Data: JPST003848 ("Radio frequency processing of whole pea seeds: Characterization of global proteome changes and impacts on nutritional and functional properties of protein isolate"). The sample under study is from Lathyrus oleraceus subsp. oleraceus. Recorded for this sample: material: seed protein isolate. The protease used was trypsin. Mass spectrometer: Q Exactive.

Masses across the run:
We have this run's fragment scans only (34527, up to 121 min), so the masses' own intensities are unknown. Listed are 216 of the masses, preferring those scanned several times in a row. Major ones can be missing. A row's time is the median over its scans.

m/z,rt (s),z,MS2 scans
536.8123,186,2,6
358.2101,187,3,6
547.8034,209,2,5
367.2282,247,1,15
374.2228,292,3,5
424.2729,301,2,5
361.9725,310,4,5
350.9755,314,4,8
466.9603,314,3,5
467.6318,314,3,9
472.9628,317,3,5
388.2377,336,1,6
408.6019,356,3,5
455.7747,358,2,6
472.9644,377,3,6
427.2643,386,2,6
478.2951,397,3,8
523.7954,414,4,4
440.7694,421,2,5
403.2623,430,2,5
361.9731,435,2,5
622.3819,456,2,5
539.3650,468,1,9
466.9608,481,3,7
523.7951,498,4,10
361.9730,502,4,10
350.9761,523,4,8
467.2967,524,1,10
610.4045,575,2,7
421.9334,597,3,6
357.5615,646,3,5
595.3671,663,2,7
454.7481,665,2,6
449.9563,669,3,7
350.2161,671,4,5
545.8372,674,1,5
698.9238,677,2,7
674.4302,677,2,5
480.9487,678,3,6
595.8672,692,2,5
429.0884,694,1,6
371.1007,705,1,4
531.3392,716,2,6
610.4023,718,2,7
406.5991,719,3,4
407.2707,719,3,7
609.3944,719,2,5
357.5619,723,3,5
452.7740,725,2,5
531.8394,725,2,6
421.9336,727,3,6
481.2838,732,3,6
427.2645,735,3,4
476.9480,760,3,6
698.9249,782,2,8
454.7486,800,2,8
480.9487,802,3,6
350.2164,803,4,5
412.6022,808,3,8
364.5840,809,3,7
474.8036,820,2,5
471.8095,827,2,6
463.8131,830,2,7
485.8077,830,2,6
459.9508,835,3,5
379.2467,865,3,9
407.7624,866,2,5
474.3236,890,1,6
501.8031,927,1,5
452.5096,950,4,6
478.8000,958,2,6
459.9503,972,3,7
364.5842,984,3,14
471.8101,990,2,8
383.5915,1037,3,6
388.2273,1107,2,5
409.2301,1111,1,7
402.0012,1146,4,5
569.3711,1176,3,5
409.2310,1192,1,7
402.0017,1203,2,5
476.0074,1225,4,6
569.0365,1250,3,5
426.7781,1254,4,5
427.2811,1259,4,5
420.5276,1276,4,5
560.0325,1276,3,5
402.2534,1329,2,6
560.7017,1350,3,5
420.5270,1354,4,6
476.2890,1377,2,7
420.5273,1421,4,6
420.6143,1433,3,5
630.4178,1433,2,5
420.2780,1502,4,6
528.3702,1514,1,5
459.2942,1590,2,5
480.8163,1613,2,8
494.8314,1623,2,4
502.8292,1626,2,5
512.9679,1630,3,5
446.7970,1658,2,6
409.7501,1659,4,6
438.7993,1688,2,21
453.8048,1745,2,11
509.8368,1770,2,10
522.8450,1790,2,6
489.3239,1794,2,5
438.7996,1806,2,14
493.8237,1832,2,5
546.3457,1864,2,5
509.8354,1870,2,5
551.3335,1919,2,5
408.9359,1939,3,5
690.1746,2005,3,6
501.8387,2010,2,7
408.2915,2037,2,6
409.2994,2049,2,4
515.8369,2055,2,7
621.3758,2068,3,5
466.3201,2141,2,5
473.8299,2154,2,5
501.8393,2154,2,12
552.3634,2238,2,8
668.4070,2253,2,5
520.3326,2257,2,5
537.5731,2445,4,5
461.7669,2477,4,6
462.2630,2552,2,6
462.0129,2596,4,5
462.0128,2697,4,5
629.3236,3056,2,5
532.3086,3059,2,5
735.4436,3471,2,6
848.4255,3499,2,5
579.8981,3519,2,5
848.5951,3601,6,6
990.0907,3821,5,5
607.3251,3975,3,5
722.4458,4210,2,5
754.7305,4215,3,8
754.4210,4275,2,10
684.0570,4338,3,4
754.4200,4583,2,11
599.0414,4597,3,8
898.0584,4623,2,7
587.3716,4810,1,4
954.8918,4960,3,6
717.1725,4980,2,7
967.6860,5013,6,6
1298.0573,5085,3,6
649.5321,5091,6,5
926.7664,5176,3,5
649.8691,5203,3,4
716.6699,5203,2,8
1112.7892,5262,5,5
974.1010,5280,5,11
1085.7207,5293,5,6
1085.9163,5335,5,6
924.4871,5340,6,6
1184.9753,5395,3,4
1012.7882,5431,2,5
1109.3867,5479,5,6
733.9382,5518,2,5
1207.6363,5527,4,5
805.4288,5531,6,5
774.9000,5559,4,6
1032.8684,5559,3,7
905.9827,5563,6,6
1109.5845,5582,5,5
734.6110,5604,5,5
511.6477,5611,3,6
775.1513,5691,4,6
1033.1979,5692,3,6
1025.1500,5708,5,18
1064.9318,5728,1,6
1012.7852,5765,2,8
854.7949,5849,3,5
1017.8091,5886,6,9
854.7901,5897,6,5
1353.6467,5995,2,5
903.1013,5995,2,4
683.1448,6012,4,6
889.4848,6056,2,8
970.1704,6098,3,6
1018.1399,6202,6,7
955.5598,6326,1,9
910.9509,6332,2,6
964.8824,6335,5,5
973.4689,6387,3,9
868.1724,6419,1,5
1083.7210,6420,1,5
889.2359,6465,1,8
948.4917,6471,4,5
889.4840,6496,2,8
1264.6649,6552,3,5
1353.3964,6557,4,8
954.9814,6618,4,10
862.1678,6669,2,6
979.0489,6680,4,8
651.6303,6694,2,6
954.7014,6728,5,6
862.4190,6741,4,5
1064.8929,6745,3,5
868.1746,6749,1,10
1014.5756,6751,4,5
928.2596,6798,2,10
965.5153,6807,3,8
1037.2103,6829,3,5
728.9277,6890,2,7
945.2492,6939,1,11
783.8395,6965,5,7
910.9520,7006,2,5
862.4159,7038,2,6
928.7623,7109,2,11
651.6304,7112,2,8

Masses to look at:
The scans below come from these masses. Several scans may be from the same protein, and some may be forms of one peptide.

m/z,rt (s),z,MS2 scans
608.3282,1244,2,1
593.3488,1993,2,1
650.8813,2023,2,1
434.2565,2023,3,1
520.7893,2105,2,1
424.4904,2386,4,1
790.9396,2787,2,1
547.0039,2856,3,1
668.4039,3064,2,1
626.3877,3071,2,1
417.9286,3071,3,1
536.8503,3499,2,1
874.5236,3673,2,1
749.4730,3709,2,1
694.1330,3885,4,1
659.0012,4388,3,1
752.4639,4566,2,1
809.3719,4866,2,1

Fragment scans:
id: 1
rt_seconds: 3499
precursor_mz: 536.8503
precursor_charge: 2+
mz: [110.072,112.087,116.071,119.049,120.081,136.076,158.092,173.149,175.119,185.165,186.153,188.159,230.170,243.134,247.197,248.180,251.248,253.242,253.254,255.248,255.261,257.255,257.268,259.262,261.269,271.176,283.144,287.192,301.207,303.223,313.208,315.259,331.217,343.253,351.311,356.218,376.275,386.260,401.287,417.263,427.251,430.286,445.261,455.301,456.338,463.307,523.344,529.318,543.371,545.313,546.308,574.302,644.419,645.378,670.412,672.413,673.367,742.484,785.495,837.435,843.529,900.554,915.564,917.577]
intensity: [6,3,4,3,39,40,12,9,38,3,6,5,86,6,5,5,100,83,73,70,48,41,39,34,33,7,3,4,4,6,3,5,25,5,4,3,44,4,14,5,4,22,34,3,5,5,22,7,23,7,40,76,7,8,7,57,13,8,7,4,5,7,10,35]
Explained peaks: {"R-17 immonium": 112.087, "y1-17": 158.092, "y1": 175.119, "tag ion": 230.170, "y2-17": 271.176, "a1": 303.223, "y5-18^2": 313.208, "b1": 331.217, "y3": 401.287, "b2": 430.286, "b3": 543.371, "a4": 644.419, "b4": 672.413, "y6": 742.484, "b5": 785.495}
Candidates:
* [TMT6plex]-TVLEILR, 0.98

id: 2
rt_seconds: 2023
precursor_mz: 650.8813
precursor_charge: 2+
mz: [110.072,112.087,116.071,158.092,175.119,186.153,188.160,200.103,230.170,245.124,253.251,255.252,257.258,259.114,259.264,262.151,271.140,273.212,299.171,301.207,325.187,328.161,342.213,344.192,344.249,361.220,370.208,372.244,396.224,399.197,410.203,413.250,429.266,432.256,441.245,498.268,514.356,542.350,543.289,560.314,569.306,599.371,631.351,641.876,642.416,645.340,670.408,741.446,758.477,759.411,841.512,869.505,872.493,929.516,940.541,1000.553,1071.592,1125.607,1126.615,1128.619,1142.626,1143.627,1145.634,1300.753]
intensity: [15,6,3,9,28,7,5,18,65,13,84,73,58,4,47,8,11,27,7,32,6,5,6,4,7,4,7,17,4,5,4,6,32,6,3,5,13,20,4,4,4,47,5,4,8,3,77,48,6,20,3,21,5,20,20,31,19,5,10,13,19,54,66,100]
Explained peaks: {"R-17 immonium": 112.087, "y1-17": 158.092, "y1": 175.119, "int. GAA": 200.103, "tag ion": 230.170, "y2-17": 245.124, "y2": 262.151, "int. AAQ": 271.140, "a1": 273.212, "int. QAV": 299.171, "b1": 301.207, "int. GAAQ": 328.161, "y3-17": 344.192, "a2": 344.249, "y3": 361.220, "int. AQAV": 370.208, "b2": 372.244, "b3": 429.266, "y4": 432.256, "a4": 514.356, "b4": 542.350, "y5-17": 543.289, "y5": 560.314, "b5": 599.371, "y6": 631.351, "p-18^2": 641.876, "a6": 642.416, "b6": 670.408, "b7": 741.446, "y8": 759.411, "a8": 841.512, "b8": 869.505, "y9": 872.493, "y10": 929.516, "b9": 940.541, "y11": 1000.553, "p": 1300.753}
Candidates:
* [TMT6plex]-AAGIGAAQAVSR, 0.99

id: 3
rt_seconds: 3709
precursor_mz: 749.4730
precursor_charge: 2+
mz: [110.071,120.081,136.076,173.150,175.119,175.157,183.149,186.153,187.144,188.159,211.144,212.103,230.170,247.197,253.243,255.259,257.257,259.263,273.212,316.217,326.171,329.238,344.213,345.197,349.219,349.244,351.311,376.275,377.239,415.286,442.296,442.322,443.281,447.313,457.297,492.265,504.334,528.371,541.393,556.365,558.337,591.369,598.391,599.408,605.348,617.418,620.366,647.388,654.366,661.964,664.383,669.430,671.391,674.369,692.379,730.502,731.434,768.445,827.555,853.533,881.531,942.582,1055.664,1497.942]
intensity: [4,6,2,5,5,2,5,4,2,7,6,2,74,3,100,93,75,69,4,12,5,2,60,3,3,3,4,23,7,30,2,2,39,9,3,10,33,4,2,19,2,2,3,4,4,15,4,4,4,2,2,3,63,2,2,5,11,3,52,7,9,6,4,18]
Explained peaks: {"int. PL-28": 183.149, "int. PL": 211.144, "tag ion": 230.170, "a1": 316.217, "int. IDP": 326.171, "b1": 344.213, "y1": 376.275, "a2": 415.286, "b2": 443.281, "y2": 447.313, "y3": 504.334, "a3": 528.371, "b3": 556.365, "y4-18": 599.408, "y4": 617.418, "b4-17": 654.366, "b4": 671.391, "y5": 730.502, "b5": 768.445, "y6": 827.555, "a6": 853.533, "b6": 881.531, "y7": 942.582, "y8": 1055.664, "p": 1497.942}
Candidates:
* [TMT6plex]-NVIDPLIGAK[TMT6plex], 0.99

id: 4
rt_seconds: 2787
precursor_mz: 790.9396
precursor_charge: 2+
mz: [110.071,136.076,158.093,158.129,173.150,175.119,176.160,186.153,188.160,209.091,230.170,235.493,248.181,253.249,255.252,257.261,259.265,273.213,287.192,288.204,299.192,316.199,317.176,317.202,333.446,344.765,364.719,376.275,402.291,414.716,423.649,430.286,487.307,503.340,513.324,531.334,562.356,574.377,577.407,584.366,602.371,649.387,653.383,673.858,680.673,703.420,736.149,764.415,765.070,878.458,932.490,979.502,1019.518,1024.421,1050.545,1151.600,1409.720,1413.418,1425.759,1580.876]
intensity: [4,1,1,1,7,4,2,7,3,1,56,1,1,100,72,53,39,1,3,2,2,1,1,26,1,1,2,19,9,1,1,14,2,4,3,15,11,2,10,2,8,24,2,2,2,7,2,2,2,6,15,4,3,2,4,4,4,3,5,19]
Explained peaks: {"tag ion": 230.170, "b1": 317.202, "y1": 376.275, "a2": 402.291, "b2": 430.286, "a3": 503.340, "b3-18": 513.324, "b3": 531.334, "y2": 562.356, "a4": 574.377, "b4-18": 584.366, "b4": 602.371, "y3": 649.387, "b5": 703.420, "y4": 764.415, "y5": 878.458, "b7": 932.490, "y6": 979.502, "b8": 1019.518, "y7": 1050.545, "y8": 1151.600, "p": 1580.876}
Candidates:
* [TMT6plex]-SLTATNDSWK[TMT6plex], 0.99

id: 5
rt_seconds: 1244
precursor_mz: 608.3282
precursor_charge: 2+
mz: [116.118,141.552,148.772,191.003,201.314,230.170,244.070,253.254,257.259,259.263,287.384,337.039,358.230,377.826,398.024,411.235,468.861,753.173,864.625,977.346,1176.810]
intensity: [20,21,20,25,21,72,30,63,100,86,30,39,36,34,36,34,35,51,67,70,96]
Explained peaks: -
Candidates: none found

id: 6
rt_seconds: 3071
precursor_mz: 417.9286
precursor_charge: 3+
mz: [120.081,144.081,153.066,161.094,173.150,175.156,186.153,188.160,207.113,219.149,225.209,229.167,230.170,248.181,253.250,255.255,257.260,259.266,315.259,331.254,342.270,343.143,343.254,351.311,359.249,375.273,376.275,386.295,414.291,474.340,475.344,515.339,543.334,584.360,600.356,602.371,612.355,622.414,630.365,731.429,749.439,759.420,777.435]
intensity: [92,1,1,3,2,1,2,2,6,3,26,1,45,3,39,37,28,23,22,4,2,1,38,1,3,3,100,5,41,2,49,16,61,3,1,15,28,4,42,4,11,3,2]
Explained peaks: {"F immonium": 120.081, "tag ion": 230.170, "a1": 315.259, "b1": 343.254, "y1-17": 359.249, "y1": 376.275, "a2": 386.295, "b2": 414.291, "y2": 475.344, "a3": 515.339, "b3": 543.334, "a4": 602.371, "b4-18": 612.355, "y3": 622.414, "b4": 630.365, "a5": 749.439, "b5-18": 759.420, "b5": 777.435}
Candidates:
* [TMT6plex]-IAESFVK[TMT6plex], 0.99

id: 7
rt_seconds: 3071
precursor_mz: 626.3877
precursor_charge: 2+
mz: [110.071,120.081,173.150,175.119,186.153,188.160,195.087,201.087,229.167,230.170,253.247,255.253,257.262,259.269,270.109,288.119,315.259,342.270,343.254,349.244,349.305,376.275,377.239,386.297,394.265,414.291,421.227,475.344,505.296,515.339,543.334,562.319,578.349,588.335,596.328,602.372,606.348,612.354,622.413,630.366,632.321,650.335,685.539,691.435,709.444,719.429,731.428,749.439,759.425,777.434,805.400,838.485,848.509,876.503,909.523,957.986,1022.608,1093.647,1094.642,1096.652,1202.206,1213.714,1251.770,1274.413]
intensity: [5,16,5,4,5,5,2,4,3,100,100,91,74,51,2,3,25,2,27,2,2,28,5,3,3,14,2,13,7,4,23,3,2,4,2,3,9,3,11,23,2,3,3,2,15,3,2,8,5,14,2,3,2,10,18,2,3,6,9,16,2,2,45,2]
The same neutral mass as scan 6, in a different charge state and at about the same time. Shared peaks include scan 6's b1, b2, b3, b4, b5, y1, y2 and y3.
Explained peaks: {"F immonium": 120.081, "tag ion": 230.170, "int. AES-18": 270.109, "int. AES": 288.119, "a1": 315.259, "b1": 343.254, "y1": 376.275, "a2": 386.297, "b2": 414.291, "y2": 475.344, "a3": 515.339, "b3": 543.334, "a4": 602.372, "b4-18": 612.354, "y3": 622.413, "b4": 630.366, "y4-18": 691.435, "y4": 709.444, "a5": 749.439, "b5-18": 759.425, "b5": 777.434, "y5": 838.485, "a6": 848.509, "b6": 876.503, "y6": 909.523, "p": 1251.770}
Candidates:
* [TMT6plex]-IAESFVK[TMT6plex], 0.99

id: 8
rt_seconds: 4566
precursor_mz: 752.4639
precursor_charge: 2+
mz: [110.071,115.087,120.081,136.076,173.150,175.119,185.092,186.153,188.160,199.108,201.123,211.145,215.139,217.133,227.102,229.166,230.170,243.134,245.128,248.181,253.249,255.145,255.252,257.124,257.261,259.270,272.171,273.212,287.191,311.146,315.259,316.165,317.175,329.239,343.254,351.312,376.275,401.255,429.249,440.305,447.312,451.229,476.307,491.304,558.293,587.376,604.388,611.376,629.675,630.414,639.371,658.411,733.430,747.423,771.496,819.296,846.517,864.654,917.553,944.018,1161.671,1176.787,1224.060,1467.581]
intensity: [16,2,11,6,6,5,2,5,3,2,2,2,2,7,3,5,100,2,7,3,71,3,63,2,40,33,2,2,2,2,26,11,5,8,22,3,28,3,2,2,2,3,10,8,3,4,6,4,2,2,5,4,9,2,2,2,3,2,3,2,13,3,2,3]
Explained peaks: {"F immonium": 120.081, "tag ion": 230.170, "a1": 315.259, "int. PFA": 316.165, "b1": 343.254, "y1": 376.275, "int. PFAI": 429.249, "b2": 440.305, "y2": 491.304, "int. PFAIE": 558.293, "b3": 587.376, "y3": 604.388, "a4": 630.414, "b4": 658.411, "y4": 733.430, "b5": 771.496, "y5": 846.517, "y6": 917.553, "y8": 1161.671}
Candidates:
* [TMT6plex]-LPFAIEIDK[TMT6plex], 0.99

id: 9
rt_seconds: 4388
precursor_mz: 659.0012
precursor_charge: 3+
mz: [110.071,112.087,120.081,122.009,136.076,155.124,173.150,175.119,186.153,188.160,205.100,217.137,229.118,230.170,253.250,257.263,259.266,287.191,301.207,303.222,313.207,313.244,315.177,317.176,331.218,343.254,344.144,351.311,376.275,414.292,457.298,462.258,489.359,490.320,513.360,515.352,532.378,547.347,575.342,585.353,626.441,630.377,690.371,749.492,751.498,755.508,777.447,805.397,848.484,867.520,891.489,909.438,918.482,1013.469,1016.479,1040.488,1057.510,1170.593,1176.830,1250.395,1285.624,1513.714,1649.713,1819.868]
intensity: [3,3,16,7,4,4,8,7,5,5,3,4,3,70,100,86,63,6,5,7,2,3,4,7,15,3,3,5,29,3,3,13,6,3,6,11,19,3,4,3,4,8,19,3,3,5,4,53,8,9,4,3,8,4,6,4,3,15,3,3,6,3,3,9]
Explained peaks: {"R-17 immonium": 112.087, "F immonium": 120.081, "tag ion": 230.170, "a1": 303.222, "b1": 331.218, "int. LDD": 344.144, "y1": 376.275, "b2": 462.258, "y2-17": 515.352, "y2": 532.378, "a3": 547.347, "b3": 575.342, "y3-17": 630.377, "b4": 690.371, "y4-17": 777.447, "b5": 805.397, "y5-17": 891.489, "b6": 918.482, "y6-17": 1040.488, "y6": 1057.510, "y7": 1170.593, "y8": 1285.624}
Candidates:
* [+229.1629]-TMLDDLC[+45.9877]NFDRK[+229.1629], 0.90

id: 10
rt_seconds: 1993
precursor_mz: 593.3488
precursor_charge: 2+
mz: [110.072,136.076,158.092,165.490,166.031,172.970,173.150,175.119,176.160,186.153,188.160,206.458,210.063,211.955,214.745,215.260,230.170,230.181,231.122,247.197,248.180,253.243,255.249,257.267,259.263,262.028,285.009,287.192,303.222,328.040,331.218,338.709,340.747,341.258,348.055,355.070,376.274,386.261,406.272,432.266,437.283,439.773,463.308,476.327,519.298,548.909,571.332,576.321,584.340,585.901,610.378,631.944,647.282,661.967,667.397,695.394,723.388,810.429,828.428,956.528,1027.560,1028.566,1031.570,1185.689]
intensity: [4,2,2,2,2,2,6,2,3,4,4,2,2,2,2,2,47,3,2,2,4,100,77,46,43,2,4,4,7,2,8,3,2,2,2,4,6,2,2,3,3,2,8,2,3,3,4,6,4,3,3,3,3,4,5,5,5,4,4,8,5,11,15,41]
Explained peaks: {"tag ion": 230.170, "a1": 303.222, "b1": 331.218, "y1": 376.274, "b2": 432.266, "y2": 463.308, "b3": 519.298, "b4": 576.321, "p-18^2": 584.340, "y3": 610.378, "y4": 667.397, "a5": 695.394, "b5": 723.388, "p": 1185.689}
Candidates:
* [TMT6plex]-TTSGFSK[TMT6plex], 0.80

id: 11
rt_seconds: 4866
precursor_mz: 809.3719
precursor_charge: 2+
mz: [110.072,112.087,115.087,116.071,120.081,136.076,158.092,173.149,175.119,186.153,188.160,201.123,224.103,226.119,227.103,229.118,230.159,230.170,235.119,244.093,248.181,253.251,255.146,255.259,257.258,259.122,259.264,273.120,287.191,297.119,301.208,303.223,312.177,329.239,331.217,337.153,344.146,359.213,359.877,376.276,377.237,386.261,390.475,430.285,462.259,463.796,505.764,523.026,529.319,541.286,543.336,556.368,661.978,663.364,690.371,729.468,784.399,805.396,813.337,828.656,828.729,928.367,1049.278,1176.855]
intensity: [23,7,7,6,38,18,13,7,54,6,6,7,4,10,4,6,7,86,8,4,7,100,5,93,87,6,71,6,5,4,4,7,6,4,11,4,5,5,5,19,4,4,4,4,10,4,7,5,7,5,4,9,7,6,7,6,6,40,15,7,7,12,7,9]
Relative to scan 9, this peptide measures about 357.25 Da lighter. Shared peaks include that scan's b1, b2, b4 and b5. Shifted by that mass: scan 9's y2 to 175.119 (y1 here), y7 to 813.337 (y6 here), y8 to 928.367 (y7 here).
Explained peaks: {"R-17 immonium": 112.087, "F immonium": 120.081, "y1-17": 158.092, "y1": 175.119, "tag ion": 230.170, "y2-17": 273.120, "a1": 303.223, "b1": 331.217, "int. LDD": 344.146, "b2": 462.259, "b4": 690.371, "b5": 805.396, "y6": 813.337, "y7": 928.367}
Candidates:
* [+229.1629]-TMLDDLC[+45.9877]NFDR, 0.90

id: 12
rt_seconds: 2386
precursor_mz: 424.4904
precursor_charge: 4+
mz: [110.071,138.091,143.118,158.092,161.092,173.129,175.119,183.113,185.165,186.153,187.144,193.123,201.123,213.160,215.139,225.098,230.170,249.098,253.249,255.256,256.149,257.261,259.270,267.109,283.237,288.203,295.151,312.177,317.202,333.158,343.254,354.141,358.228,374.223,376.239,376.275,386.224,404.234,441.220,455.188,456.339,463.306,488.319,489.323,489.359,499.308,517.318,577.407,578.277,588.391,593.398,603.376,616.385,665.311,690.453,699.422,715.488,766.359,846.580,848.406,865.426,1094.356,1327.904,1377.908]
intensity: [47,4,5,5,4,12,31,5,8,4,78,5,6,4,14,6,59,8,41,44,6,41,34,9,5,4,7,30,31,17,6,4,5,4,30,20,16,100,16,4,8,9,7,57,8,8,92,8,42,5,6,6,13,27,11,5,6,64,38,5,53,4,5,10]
Explained peaks: {"H immonium": 110.071, "y1-17": 158.092, "int. SL-28": 173.129, "y1": 175.119, "int. SL-18": 183.113, "int. LV-28": 185.165, "int. TI-28": 187.144, "int. SL": 201.123, "int. LV": 213.160, "int. TI": 215.139, "int. SH": 225.098, "tag ion": 230.170, "int. HE-18": 249.098, "int. HE": 267.109, "y2-17": 295.151, "y2": 312.177, "b1": 317.202, "y5^2": 333.158, "int. SHE": 354.141, "a2": 376.239, "b2-18": 386.224, "b2": 404.234, "y3": 441.220, "int. TSHE": 455.188, "a3": 489.323, "b3-18": 499.308, "b3": 517.318, "y4": 578.277, "a4": 588.391, "b4": 616.385, "y5": 665.311, "b5-18": 699.422, "y6": 766.359, "y7-17": 848.406, "y7": 865.426}
Candidates:
* [TMT6plex]-SSLVTIVTSHEHR, 0.99

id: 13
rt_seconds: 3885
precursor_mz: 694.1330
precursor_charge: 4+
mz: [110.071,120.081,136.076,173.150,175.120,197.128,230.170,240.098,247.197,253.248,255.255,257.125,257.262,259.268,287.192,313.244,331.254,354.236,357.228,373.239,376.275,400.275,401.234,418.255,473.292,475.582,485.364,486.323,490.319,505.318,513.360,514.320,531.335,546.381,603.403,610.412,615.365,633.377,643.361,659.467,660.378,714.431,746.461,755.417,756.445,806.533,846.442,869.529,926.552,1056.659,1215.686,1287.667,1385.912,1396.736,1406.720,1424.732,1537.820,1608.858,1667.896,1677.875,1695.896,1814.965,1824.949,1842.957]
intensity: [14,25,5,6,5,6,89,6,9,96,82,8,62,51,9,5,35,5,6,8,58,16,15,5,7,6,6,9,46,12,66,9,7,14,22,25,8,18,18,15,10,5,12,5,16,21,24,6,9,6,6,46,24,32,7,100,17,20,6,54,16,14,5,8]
Explained peaks: {"H immonium": 110.071, "F immonium": 120.081, "tag ion": 230.170, "y1": 376.275, "b2": 418.255, "y2-17": 473.292, "b11^3": 475.582, "y2": 490.319, "b3": 531.335, "y3": 603.403, "y15^3": 643.361, "b4": 660.378, "y4-17": 714.431, "b6": 846.442, "b10": 1287.667, "a11": 1396.736, "b11-18": 1406.720, "b11": 1424.732, "b12": 1537.820, "b13": 1608.858, "a14": 1667.896, "b14-18": 1677.875, "b14": 1695.896, "a15": 1814.965, "b15-18": 1824.949, "b15": 1842.957}
Candidates:
* [TMT6plex]-TSLEADGLRDHLASFAEQLNK[TMT6plex], 0.90

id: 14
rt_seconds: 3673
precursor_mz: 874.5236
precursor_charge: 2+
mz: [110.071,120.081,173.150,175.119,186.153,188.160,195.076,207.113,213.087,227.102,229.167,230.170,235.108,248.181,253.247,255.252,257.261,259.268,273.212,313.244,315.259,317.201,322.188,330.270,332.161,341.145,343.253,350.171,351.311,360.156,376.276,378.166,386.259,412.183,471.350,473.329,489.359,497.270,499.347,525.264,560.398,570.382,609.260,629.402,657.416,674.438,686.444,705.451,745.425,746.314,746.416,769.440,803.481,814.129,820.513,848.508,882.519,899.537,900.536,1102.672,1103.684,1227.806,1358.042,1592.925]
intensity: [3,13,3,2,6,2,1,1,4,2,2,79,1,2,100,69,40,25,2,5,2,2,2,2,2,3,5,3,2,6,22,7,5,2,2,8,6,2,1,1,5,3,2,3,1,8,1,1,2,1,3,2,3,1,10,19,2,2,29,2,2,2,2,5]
Explained peaks: {"F immonium": 120.081, "b2-18": 213.087, "tag ion": 230.170, "int. PEN": 341.145, "a3": 350.171, "b3-18": 360.156, "y1": 376.276, "b3": 378.166, "int. PENA": 412.183, "y2-18": 471.350, "y2": 489.359, "int. PENAL": 525.264, "y3": 560.398, "y7^2": 629.402, "y4-17": 657.416, "y4": 674.438, "int. SFLK[TMT6plex]": 705.451, "y5": 803.481, "a5": 820.513, "b5": 848.508, "y6-18": 882.519, "y6": 900.536}
Candidates:
* [Acetyl]-TSFLK[TMT6plex]PENALK[TMT6plex], 0.99

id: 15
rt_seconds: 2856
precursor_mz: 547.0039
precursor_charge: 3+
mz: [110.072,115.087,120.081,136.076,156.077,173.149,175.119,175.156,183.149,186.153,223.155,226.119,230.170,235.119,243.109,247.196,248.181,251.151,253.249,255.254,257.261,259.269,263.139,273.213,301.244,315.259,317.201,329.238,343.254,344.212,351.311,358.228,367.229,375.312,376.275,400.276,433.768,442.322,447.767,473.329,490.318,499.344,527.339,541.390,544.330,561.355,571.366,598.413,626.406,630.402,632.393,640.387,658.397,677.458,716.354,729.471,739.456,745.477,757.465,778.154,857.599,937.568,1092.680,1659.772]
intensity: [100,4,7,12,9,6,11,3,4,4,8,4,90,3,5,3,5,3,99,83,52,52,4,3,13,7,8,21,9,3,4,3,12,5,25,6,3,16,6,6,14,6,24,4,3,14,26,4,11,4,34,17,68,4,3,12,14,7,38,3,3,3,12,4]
Explained peaks: {"H immonium": 110.072, "tag ion": 230.170, "a1": 301.244, "b1": 329.238, "y1": 376.275, "b2": 442.322, "b6^2": 447.767, "y2": 490.318, "y3-17": 544.330, "y3": 561.355, "b3": 571.366, "a4": 630.402, "y4": 632.393, "b4-18": 640.387, "b4": 658.397, "a5": 729.471, "b5-18": 739.456, "y5": 745.477, "b5": 757.465}
Candidates:
* [TMT6plex]-VLESVHIAANK[TMT6plex], 0.99

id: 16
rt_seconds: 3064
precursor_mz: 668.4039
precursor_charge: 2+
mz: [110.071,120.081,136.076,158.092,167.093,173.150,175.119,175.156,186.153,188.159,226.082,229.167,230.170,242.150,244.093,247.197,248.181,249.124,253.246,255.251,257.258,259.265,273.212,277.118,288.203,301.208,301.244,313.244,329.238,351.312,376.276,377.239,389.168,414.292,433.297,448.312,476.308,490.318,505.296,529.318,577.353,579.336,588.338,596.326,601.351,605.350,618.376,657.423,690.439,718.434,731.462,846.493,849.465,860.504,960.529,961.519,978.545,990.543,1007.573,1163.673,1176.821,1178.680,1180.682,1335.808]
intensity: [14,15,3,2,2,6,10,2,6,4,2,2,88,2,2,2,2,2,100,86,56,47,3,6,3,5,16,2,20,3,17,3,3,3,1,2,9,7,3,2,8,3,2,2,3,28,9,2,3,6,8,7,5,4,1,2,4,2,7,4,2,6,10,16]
Explained peaks: {"F immonium": 120.081, "tag ion": 230.170, "a1": 301.244, "b1": 329.238, "y1": 376.276, "a2": 448.312, "b2": 476.308, "y2": 490.318, "a3": 577.353, "y3-17": 601.351, "b3": 605.350, "y3": 618.376, "a4": 690.439, "b4": 718.434, "y4": 731.462, "b5": 846.493, "y5": 860.504, "b6": 960.529, "y6-17": 990.543, "y6": 1007.573, "p": 1335.808}
Candidates:
* [TMT6plex]-VFELQNK[TMT6plex], 0.99

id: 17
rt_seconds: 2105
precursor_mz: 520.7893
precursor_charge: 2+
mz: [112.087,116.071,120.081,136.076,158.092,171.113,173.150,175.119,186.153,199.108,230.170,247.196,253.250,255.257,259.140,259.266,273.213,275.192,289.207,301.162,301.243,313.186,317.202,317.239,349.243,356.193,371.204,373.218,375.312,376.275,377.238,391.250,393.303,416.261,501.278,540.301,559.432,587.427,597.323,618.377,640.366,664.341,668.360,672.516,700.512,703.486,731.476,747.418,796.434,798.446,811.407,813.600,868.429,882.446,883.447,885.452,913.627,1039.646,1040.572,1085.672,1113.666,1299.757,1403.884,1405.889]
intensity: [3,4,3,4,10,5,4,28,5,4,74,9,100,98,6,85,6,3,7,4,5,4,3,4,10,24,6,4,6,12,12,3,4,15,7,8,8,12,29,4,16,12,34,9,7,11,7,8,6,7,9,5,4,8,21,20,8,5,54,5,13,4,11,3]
Explained peaks: {"R-17 immonium": 112.087, "F immonium": 120.081, "Y immonium": 136.076, "y1-17": 158.092, "y1": 175.119, "tag ion": 230.170, "y2-17": 259.140, "a1": 349.243, "y3-17": 356.193, "y3": 373.218, "b1": 377.238, "y5": 501.278, "b2": 540.301, "b3": 597.323, "a4": 640.366, "y6": 664.341, "b4": 668.360, "p": 1040.572}
Candidates:
* [TMT6plex]-FYGAPTR, 0.99

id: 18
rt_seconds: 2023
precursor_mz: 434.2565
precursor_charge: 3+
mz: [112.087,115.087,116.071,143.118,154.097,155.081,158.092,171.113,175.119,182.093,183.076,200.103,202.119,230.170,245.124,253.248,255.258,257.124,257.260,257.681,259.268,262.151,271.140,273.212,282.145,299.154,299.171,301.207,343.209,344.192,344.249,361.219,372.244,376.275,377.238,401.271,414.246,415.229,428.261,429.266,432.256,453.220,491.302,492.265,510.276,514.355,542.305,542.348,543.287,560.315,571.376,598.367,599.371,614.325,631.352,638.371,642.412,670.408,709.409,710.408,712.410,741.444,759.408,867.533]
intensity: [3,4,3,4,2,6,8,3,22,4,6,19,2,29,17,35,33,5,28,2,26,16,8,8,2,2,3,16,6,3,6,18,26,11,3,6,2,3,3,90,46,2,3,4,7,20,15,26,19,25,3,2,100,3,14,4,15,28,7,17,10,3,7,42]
Same neutral mass as scan 2, in a different charge state and at about the same time. Recurring here: scan 2's b7, y1, y2, y3, y4, y5, y6 and y8.
Explained peaks: {"R-17 immonium": 112.087, "int. GI-28": 143.118, "y1-17": 158.092, "int. GI": 171.113, "y1": 175.119, "int. AQ": 200.103, "tag ion": 230.170, "y2-17": 245.124, "y2": 262.151, "int. AAQ": 271.140, "a1": 273.212, "int. QAV": 299.171, "b1": 301.207, "y3-18": 343.209, "y3-17": 344.192, "a2": 344.249, "y3": 361.219, "b2": 372.244, "a3": 401.271, "y4-18": 414.246, "y4-17": 415.229, "b3": 429.266, "y4": 432.256, "y11-17^2": 492.265, "a4": 514.355, "y5-18": 542.305, "b4": 542.348, "y5-17": 543.287, "y5": 560.315, "a5": 571.376, "b5": 599.371, "y6-17": 614.325, "y6": 631.352, "a6": 642.412, "b6": 670.408, "b7": 741.444, "y8": 759.408}
Candidates:
* [TMT6plex]-AAGIGAAQAVSR, 0.99

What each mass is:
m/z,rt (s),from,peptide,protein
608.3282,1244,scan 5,unassigned,-
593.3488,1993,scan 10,[TMT6plex]-TTSGFSK[TMT6plex] (uncertain),"Heat shock 70 kDa protein 17 (A0A9D4WS67), if the peptide is right"
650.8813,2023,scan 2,[TMT6plex]-AAGIGAAQAVSR,"Outer envelope pore protein 16-2, chloroplastic (A0A9D5GZ63)"
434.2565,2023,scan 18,[TMT6plex]-AAGIGAAQAVSR,"Outer envelope pore protein 16-2, chloroplastic (A0A9D5GZ63)"
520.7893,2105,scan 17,[TMT6plex]-FYGAPTR,Thioredoxin-like fold domain-containing protein (A0A9D4VMF1)
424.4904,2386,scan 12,[TMT6plex]-SSLVTIVTSHEHR,Protein LURP-one-related 15 (A0A9D5A5K7)
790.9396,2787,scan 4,[TMT6plex]-SLTATNDSWK[TMT6plex],Protein LURP-one-related 15 (A0A9D5A5K7)
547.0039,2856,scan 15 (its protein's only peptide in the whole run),[TMT6plex]-VLESVHIAANK[TMT6plex],Serine hydroxymethyltransferase (A0A9D4YA55) (rests on one peptide)
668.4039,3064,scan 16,[TMT6plex]-VFELQNK[TMT6plex],Heat shock 70 kDa protein 17 (A0A9D4WS67)
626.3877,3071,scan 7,[TMT6plex]-IAESFVK[TMT6plex],"Outer envelope pore protein 16-2, chloroplastic (A0A9D5GZ63)"
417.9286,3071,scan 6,[TMT6plex]-IAESFVK[TMT6plex],"Outer envelope pore protein 16-2, chloroplastic (A0A9D5GZ63)"
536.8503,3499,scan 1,[TMT6plex]-TVLEILR,Eukaryotic translation initiation factor 3 subunit A (A0A9D4XU20)
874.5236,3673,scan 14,[Acetyl]-TSFLK[TMT6plex]PENALK[TMT6plex],Eukaryotic translation initiation factor 3 subunit A (A0A9D4XU20)
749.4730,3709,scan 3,[TMT6plex]-NVIDPLIGAK[TMT6plex],Thioredoxin-like fold domain-containing protein (A0A9D4VMF1)
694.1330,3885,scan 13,[TMT6plex]-TSLEADGLRDHLASFAEQLNK[TMT6plex],Eukaryotic translation initiation factor 3 subunit A (A0A9D4XU20)
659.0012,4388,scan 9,[+229.1629]-TMLDDLC[+45.9877]NFDRK[+229.1629],"Outer envelope pore protein 16-2, chloroplastic (A0A9D5GZ63)"
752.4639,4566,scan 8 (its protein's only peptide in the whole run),[TMT6plex]-LPFAIEIDK[TMT6plex],Signal recognition particle 19 kDa protein (A0A9D4X6Y8) (rests on one peptide)
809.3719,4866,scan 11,[+229.1629]-TMLDDLC[+45.9877]NFDR,"Outer envelope pore protein 16-2, chloroplastic (A0A9D5GZ63)"

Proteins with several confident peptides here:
- Scans 1, 13 and 14: 3 peptides of Eukaryotic translation initiation factor 3 subunit A (KIW84_031807, A0A9D4XU20). These scans cover residues 2-12, 160-166 and 511-531 of its 956 residues.
- Scans 2, 6, 7, 9, 11 and 18: 4 peptides of Outer envelope pore protein 16-2, chloroplastic (KIW84_014402, A0A9D5GZ63). These scans cover residues 36-47 and 60-78 of its 205 residues.
- Scans 3 and 17: 2 peptides of Thioredoxin-like fold domain-containing protein (KIW84_072061, A0A9D4VMF1). These scans cover residues 128-134 and 213-222 of its 225 residues.
- Scans 4 and 12: 2 peptides of Protein LURP-one-related 15 (KIW84_060722, A0A9D5A5K7). These scans cover residues 54-66 and 82-91 of its 192 residues.